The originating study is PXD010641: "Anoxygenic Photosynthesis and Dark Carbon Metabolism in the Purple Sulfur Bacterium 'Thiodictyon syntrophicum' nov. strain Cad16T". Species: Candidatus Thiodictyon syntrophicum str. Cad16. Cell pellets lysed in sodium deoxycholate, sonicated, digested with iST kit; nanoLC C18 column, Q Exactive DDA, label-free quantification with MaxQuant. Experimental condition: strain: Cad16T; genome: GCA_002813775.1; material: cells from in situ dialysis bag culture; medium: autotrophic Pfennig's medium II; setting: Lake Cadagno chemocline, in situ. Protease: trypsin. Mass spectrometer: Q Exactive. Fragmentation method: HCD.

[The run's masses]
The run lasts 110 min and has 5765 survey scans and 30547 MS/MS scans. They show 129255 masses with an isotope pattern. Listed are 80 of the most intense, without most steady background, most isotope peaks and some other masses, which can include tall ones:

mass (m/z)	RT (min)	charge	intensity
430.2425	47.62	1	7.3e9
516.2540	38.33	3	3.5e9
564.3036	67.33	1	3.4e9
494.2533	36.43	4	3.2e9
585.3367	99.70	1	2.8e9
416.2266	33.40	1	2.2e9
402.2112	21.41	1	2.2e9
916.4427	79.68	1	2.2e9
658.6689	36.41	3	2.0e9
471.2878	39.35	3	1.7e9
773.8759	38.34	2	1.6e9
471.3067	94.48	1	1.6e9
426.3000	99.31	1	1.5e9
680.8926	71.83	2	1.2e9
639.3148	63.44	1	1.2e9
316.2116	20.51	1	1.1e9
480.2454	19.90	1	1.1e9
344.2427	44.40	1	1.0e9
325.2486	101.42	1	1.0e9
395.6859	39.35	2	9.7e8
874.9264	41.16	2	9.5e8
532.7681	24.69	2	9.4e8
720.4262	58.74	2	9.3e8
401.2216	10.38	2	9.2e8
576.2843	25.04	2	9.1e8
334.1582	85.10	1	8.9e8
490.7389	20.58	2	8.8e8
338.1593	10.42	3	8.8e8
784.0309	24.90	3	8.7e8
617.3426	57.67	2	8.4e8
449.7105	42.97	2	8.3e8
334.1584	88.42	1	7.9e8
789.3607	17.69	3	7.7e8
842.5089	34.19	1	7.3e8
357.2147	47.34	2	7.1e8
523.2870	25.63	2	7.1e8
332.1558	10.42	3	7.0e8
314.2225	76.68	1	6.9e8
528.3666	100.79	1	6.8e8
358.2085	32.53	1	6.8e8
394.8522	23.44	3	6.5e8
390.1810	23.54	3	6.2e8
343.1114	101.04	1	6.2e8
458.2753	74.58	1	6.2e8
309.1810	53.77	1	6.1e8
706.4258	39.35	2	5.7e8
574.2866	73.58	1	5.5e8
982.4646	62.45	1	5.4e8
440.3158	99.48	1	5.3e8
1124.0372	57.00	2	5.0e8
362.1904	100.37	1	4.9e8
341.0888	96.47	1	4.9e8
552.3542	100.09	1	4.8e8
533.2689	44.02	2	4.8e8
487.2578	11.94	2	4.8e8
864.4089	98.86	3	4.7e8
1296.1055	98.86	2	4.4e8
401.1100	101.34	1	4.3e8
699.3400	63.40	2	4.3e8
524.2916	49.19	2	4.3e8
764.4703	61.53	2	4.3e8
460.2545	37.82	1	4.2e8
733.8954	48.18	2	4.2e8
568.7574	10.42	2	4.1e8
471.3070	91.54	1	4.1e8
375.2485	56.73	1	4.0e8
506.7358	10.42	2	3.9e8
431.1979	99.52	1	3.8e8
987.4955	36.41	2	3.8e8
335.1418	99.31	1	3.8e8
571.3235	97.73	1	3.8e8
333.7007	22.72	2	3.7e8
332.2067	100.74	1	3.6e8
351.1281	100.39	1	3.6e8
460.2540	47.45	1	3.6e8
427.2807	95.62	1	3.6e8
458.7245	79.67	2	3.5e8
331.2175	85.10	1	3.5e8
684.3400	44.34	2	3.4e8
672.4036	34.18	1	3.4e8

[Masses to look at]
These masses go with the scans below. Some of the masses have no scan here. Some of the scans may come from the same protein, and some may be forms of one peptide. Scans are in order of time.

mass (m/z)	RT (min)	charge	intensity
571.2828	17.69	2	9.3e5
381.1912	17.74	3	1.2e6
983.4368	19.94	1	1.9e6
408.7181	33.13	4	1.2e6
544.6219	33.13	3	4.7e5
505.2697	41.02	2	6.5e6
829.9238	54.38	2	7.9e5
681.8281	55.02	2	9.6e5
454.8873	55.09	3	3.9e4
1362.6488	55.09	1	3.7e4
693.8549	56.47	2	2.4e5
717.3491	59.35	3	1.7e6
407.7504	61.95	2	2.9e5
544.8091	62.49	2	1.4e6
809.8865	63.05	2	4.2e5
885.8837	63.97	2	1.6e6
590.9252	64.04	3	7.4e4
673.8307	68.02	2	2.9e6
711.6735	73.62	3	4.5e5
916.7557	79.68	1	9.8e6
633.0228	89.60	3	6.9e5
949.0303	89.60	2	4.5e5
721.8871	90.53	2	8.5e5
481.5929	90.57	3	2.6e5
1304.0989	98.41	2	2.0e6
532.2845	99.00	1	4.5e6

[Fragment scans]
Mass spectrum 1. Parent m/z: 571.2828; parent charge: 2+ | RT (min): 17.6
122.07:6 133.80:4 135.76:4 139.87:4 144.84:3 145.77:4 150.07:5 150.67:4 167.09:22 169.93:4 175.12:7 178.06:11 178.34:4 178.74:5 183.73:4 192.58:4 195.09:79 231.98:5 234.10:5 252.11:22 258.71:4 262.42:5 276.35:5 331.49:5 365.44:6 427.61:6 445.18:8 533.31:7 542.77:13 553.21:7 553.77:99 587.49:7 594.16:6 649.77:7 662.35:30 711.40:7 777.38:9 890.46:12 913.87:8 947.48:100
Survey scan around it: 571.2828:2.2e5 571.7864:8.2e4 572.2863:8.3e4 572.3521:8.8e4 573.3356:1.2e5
Fragment annotation:
mz,ion
175.12,y1
533.31,y5
662.35,y6
777.38,y7
890.46,y8
947.48,y9
542.77,y10^2
195.09,b2
252.11,b3
234.10,b3-H2O
167.09,a2
Likeliest peptide: GHGLDEGISTR
Estimated confidence: very high

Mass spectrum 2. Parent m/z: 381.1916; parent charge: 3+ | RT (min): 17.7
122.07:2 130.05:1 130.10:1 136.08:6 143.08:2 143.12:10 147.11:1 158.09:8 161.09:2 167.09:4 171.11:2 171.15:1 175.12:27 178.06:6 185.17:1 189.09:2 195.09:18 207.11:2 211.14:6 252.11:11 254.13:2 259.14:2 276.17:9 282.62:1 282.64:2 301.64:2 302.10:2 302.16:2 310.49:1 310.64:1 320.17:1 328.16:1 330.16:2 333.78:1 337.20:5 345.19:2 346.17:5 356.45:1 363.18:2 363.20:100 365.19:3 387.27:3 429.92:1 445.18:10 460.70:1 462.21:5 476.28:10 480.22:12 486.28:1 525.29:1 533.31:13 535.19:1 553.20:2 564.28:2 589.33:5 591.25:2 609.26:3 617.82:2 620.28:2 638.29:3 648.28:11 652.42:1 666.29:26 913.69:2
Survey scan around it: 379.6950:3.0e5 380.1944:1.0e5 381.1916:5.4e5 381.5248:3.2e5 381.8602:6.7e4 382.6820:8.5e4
Same neutral mass as scan 1, in a different charge state and at about the same time. Recurring here: scan 1's b2, b3, y1 and y5.
Fragment annotation:
mz,ion
175.12,y1
276.17,y2
363.20,y3
476.28,y4
533.31,y5
195.09,b2
252.11,b3
365.19,b4
480.22,b5
609.26,b6
666.29,b7
158.09,y1-NH3
259.14,y2-NH3
345.19,y3-H2O
346.17,y3-NH3
462.21,b5-H2O
591.25,b6-H2O
648.28,b7-H2O
167.09,a2
337.20,a4
638.29,a7
143.12,int GL-CO
161.09,int ST-CO
171.11,int GL
189.09,int ST
302.10,int DEG
Likeliest peptide: GHGLDEGISTR
Estimated confidence: very high

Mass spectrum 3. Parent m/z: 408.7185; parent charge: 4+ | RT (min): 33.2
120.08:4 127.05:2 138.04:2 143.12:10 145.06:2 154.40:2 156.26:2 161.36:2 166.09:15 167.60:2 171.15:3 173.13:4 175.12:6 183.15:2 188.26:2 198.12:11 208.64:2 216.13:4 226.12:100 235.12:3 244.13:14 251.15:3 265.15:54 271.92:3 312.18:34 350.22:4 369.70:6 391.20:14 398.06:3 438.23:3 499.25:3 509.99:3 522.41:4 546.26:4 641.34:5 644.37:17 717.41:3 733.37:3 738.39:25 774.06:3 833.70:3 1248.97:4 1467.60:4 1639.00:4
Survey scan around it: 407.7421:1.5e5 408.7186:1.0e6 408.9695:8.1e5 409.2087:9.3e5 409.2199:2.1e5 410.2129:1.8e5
Fragment annotation:
mz,ion
175.12,y1
312.18,y2
641.34,y5
738.39,y6
369.70,y6^2
438.23,y7^2
350.22,int VIH
Likeliest peptide: QDTTVVIHPLTDHR
Estimated confidence: high

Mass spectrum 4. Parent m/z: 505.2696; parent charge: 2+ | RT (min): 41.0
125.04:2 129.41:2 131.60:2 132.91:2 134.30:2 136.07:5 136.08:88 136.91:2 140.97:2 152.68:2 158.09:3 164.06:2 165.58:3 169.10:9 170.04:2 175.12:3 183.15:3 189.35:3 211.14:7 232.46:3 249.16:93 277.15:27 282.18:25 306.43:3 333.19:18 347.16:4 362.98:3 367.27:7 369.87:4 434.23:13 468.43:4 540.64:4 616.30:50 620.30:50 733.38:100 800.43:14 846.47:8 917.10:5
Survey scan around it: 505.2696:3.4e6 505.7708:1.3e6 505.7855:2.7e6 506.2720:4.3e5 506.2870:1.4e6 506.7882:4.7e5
Fragment annotation:
mz,ion
175.12,y1
333.19,y3
434.23,y4
620.30,y6
733.38,y7
846.47,y8
277.15,b2
158.09,y1-NH3
249.16,a2
136.08,imm(Y)
Likeliest peptide: YLLDATGTR
Estimated confidence: very high

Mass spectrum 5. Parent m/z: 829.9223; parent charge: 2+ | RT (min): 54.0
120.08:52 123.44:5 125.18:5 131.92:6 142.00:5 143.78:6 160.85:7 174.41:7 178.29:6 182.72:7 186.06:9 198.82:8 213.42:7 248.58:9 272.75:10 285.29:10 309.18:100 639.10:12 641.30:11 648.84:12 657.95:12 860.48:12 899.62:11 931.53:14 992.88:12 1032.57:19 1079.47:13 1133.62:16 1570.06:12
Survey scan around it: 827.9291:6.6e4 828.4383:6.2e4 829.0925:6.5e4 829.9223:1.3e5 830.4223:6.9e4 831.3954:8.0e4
Fragment annotation:
mz,ion
860.48,y8
931.53,y9
1032.57,y10
1133.62,y11
Likeliest peptide: GPDQQTTAALTDTLAR
Estimated confidence: high

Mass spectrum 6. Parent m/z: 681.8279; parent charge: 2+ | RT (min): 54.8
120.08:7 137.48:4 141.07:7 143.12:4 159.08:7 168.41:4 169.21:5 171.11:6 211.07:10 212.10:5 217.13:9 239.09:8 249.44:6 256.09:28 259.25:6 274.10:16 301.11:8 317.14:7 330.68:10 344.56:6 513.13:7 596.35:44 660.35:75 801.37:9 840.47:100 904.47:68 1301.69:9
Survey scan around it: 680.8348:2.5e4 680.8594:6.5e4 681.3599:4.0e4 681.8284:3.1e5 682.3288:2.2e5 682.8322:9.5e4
Fragment annotation:
mz,ion
660.35,y6
330.68,y6^2
904.47,y8
159.08,b2
274.10,b3
596.35,y6-CH4SO
840.47,y8-CH4SO
141.07,b2-H2O
256.09,b3-H2O
212.10,int NP
301.11,int DAN
120.08,imm(F)
Likeliest peptide: ASDANPFPALM(ox)GR
Estimated confidence: high

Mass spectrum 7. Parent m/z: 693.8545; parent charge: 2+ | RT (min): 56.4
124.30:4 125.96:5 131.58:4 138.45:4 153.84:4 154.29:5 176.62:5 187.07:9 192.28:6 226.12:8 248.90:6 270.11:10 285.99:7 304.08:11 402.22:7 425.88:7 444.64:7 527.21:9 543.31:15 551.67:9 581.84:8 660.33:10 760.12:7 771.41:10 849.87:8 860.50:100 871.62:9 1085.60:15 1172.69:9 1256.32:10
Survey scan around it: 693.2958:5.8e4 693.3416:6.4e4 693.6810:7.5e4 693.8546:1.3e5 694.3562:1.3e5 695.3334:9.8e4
Fragment annotation:
mz,ion
860.50,y8
1085.60,y11
543.31,y11^2
187.07,b2
527.21,b6
226.12,int PGA
270.11,int DPG
Likeliest peptide: GEDPGAPAVLAAYR
Estimated confidence: low

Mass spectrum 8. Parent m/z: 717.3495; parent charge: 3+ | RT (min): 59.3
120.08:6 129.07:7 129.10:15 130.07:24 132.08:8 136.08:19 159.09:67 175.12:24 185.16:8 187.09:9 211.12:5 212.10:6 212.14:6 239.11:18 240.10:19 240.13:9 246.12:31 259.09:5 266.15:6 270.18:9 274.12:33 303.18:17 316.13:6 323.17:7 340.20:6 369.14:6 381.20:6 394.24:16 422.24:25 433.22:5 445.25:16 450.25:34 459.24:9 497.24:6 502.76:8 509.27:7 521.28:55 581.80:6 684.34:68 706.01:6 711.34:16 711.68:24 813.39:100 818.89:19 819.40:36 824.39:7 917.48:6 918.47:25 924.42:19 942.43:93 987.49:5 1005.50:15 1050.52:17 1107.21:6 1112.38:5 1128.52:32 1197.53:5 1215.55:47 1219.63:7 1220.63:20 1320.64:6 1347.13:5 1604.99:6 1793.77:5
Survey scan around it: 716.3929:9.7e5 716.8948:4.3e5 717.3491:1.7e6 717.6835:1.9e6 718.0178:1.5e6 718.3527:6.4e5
Fragment annotation:
mz,ion
175.12,y1
303.18,y2
450.25,y3
521.28,y4
684.34,y5
813.39,y6
942.43,y7
1128.52,y8
1215.55,y9
818.89,y14^2
433.22,y3-NH3
1197.53,y9-H2O
239.11,b2-H2O
240.10,b2-NH3
369.14,b3-NH3
497.24,b4-NH3
381.20,b7-H2O^2
819.40,b8-NH3
917.48,b9-H2O
918.47,b9-NH3
459.24,b9-H2O^2
1005.50,b10-NH3
502.76,b10-H2O^2
711.34,prec-H2O^3
711.68,prec-NH3^3
129.07,int AG
246.12,int SW-CO
259.09,int EE
266.15,int PPA
274.12,int SW
316.13,int WE
323.17,int PPAG
394.24,int KPPA
422.24,int PPAGV
509.27,int PPAGVS
120.08,imm(F)
136.08,imm(Y)
159.09,imm(W)
Likeliest peptide: QQEKPPAGVSWEEYAFQR
Estimated confidence: very high

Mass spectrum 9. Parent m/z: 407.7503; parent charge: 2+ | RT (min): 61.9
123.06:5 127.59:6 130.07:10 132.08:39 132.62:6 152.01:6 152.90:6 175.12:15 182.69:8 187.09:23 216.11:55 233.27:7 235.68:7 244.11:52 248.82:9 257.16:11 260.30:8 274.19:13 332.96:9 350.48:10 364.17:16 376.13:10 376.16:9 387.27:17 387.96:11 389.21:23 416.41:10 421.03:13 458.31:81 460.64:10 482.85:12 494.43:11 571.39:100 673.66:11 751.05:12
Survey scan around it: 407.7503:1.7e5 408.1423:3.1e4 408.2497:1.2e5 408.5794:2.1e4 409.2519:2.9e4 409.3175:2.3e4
Fragment annotation:
mz,ion
175.12,y1
274.19,y2
387.27,y3
458.31,y4
571.39,y5
244.11,b2
257.16,y2-NH3
216.11,a2
Likeliest peptide: GWLAIVR
Estimated confidence: very high

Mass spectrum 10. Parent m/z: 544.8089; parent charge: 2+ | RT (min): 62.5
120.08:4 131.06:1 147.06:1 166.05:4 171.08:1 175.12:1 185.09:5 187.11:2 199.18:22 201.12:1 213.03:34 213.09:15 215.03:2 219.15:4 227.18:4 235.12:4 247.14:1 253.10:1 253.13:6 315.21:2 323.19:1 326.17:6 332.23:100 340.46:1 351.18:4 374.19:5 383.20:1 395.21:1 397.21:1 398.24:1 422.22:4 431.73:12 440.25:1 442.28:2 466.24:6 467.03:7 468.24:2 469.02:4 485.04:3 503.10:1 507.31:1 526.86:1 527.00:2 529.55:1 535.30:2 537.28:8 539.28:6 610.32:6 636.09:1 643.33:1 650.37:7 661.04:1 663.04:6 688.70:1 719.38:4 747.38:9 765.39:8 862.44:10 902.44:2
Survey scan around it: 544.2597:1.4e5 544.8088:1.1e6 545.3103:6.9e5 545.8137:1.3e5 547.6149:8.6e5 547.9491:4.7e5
Fragment annotation:
mz,ion
253.13,y2
395.21,y4
466.24,y5
537.28,y6
650.37,y7
765.39,y8
383.20,y8^2
862.44,y9
431.73,y9^2
227.18,b2
235.12,y2-H2O
747.38,y8-H2O
374.19,y8-H2O^2
199.18,a2
326.17,int IPD
351.18,int AAAH
397.21,int PDLA
468.24,int PDLAA
539.28,int PDLAAA
Likeliest peptide: LIPDLAAAAHP
Estimated confidence: very high

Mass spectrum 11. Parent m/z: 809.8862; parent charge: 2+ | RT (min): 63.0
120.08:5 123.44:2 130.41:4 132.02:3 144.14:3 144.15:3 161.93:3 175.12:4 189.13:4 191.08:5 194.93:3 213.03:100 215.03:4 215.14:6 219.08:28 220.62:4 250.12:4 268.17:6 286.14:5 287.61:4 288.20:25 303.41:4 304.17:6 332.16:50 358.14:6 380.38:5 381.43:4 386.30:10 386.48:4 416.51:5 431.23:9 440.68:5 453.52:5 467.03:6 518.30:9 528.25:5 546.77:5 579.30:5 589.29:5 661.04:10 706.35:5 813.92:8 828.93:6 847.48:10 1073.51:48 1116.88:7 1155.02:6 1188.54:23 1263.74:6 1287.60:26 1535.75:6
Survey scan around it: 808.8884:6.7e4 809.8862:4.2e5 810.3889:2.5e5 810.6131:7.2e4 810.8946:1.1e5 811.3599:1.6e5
Fragment annotation:
mz,ion
175.12,y1
288.20,y2
1073.51,y9
1188.54,y10
1287.60,y11
219.08,b2
332.16,b3
431.23,b4
268.17,b3-CH4SO
528.25,b5-H2O
191.08,a2
304.17,a3
215.14,int IT
Likeliest peptide: M(ox)ALVDPITDDEDIR
Estimated confidence: high

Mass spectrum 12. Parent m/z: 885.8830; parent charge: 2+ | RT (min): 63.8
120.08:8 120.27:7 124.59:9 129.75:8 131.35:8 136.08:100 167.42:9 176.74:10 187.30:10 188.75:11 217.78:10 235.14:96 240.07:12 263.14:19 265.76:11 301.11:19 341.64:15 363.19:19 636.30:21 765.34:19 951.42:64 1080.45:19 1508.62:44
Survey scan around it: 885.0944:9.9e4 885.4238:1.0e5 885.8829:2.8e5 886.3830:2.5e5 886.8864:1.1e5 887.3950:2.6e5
Fragment annotation:
mz,ion
363.19,y3
636.30,y5
765.34,y6
951.42,y7
1508.62,y12
263.14,b2
235.14,a2
301.11,int DGQ
136.08,imm(Y)
Likeliest peptide: YVDGQQEWESWTDK
Estimated confidence: high

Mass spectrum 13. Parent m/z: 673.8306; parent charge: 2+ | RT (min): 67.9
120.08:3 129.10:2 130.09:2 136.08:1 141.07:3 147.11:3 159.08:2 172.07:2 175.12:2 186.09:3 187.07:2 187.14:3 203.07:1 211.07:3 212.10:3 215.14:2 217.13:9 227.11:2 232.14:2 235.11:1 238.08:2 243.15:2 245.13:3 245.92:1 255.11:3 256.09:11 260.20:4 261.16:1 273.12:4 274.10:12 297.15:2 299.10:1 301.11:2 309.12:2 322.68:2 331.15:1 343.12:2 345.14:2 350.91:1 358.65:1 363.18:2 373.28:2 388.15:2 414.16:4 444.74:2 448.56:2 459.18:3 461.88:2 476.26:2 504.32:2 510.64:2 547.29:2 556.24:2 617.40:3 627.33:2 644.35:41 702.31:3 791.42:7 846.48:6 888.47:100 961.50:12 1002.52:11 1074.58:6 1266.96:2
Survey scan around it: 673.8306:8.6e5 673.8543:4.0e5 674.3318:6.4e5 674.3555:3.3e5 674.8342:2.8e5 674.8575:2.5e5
Against scan 6, the neutral mass is about 15.99 Da lighter. Recurring here: scan 6's b2 and b3. Shifted by that mass, divided by the ion's charge: scan 6's y6 to 644.35, y6^2 to 322.68, y8 to 888.47.
Fragment annotation:
mz,ion
175.12,y1
232.14,y2
363.18,y3
476.26,y4
644.35,y6
322.68,y6^2
791.42,y7
888.47,y8
444.74,y8^2
1002.52,y9
159.08,b2
274.10,b3
345.14,b4
459.18,b5
556.24,b6
627.33,y6-NH3
141.07,b2-H2O
256.09,b3-H2O
186.09,int AN
187.07,int DA
203.07,int SD
212.10,int NP
217.13,int PF-CO
245.13,int PF
301.11,int DAN
388.15,int SDAN
120.08,imm(F)
Likeliest peptide: ASDANPFPALMGR
Estimated confidence: very high

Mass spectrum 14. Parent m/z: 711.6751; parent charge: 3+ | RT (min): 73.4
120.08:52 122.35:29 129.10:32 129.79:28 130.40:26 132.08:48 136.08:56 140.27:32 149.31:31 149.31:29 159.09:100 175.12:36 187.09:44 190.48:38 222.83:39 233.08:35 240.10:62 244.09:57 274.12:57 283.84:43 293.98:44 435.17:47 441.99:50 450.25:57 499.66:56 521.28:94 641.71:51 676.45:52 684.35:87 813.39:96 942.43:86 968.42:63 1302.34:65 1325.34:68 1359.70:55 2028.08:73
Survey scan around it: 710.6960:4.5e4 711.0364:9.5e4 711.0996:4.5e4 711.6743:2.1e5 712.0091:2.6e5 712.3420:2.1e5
Relative to scan 8, this peptide measures about 17.02 Da lighter. The peaks in common include that scan's y1, y3, y4, y5, y6 and y7.
Fragment annotation:
mz,ion
175.12,y1
450.25,y3
521.28,y4
684.35,y5
813.39,y6
942.43,y7
240.10,b2
120.08,imm(F)
136.08,imm(Y)
159.09,imm(W)
Likeliest peptide: (pyro)-QQEKPPAGVSWEEYAFQR
Estimated confidence: high

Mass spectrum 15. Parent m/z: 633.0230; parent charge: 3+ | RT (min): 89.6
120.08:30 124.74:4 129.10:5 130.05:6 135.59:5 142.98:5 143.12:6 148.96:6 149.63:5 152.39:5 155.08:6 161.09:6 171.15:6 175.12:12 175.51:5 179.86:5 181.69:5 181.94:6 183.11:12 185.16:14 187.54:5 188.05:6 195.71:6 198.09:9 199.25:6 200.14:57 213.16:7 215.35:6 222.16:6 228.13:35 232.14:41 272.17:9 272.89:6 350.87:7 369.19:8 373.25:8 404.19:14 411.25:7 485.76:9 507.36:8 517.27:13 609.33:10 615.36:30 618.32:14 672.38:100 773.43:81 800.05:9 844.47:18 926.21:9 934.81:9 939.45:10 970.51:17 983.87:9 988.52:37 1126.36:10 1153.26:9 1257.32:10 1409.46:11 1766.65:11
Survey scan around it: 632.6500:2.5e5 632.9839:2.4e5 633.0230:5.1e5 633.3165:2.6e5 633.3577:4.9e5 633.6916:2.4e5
Fragment annotation:
mz,ion
175.12,y1
373.25,y3
615.36,y6
672.38,y7
773.43,y8
844.47,y9
988.52,y11
228.13,b2
970.51,y11-H2O
485.76,y11-H2O^2
609.33,b6-NH3
200.14,a2
185.16,int VL-CO
213.16,int VL
Likeliest peptide: NLEGVLLGLGSATGGNAVVR
Estimated confidence: high

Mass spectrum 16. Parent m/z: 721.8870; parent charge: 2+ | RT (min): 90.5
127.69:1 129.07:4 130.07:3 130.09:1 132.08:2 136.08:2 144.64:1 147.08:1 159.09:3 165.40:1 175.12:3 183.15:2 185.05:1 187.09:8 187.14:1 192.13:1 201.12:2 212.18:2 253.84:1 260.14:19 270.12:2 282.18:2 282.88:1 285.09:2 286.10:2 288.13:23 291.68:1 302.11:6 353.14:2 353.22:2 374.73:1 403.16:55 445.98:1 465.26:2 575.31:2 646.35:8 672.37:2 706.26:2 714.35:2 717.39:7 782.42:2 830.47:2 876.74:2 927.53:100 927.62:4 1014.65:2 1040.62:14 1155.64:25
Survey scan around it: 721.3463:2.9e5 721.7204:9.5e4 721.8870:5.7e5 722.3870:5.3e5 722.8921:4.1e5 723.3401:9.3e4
Fragment annotation:
mz,ion
175.12,y1
575.31,y5
646.35,y6
717.39,y7
830.47,y8
927.53,y9
1040.62,y10
1155.64,y11
288.13,b2
403.16,b3
270.12,b2-H2O
260.14,a2
282.18,int PLA
302.11,int WD
353.22,int PLAA
159.09,imm(W)
Likeliest peptide: TWDLPLAALESAR
Estimated confidence: very high

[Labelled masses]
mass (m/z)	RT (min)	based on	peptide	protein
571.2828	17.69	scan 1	GHGLDEGISTR	cbbQ
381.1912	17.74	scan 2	GHGLDEGISTR	cbbQ
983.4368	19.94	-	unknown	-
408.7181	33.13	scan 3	QDTTVVIHPLTDHR	cbbQ
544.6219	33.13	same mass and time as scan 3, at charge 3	QDTTVVIHPLTDHR	cbbQ
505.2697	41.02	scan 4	YLLDATGTR	cbbQ
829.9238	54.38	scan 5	GPDQQTTAALTDTLAR	2-octaprenyl-6-methoxyphenyl hydroxylase (A0A2K8U2X8)
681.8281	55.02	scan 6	ASDANPFPALM(ox)GR	Glutamate synthase (A0A2K8UD26)
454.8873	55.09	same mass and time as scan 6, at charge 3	ASDANPFPALM(ox)GR	Glutamate synthase (A0A2K8UD26)
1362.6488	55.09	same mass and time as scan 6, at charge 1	ASDANPFPALM(ox)GR	Glutamate synthase (A0A2K8UD26)
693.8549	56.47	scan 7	GEDPGAPAVLAAYR (uncertain)	2-octaprenyl-6-methoxyphenyl hydroxylase (A0A2K8U2X8), if the peptide is right
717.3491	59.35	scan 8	QQEKPPAGVSWEEYAFQR	Glutamate synthase (A0A2K8UD26)
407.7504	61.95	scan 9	GWLAIVR	Glutamate synthase (A0A2K8UD26)
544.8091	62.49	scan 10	LIPDLAAAAHP	rimP
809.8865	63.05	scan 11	M(ox)ALVDPITDDEDIR	cbbQ
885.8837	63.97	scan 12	YVDGQQEWESWTDK	Glutamate synthase (A0A2K8UD26)
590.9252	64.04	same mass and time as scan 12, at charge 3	YVDGQQEWESWTDK	Glutamate synthase (A0A2K8UD26)
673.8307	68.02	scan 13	ASDANPFPALMGR	Glutamate synthase (A0A2K8UD26)
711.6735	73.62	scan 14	(pyro)-QQEKPPAGVSWEEYAFQR	Glutamate synthase (A0A2K8UD26)
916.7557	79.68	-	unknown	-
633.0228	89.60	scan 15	NLEGVLLGLGSATGGNAVVR	rimP
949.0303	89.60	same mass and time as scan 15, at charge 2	NLEGVLLGLGSATGGNAVVR	rimP
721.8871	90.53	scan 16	TWDLPLAALESAR	rimP
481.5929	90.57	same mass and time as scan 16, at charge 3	TWDLPLAALESAR	rimP
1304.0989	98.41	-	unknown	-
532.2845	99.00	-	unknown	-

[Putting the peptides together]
- Scans 1, 2, 3, 4 and 11: 4 peptides of CbbQ (cbbQ, H9ZYN1, Candidatus Thiodictyon). These scans cover residues 79-87, 113-126, 212-222 and 243-256 of its 268 residues.
- Scans 6, 8, 9, 12, 13 and 14: 4 peptides of Glutamate synthase (THSYN_22505, A0A2K8UD26, Candidatus Thiodictyon). These scans cover residues 17-30 and 62-99 of its 654 residues.
- Scans 10, 15 and 16: 3 peptides of Ribosome maturation factor RimP (rimP, A0A2K8U7W0, Candidatus Thiodictyon). These scans cover residues 114-133 and 140-163 of its 163 residues.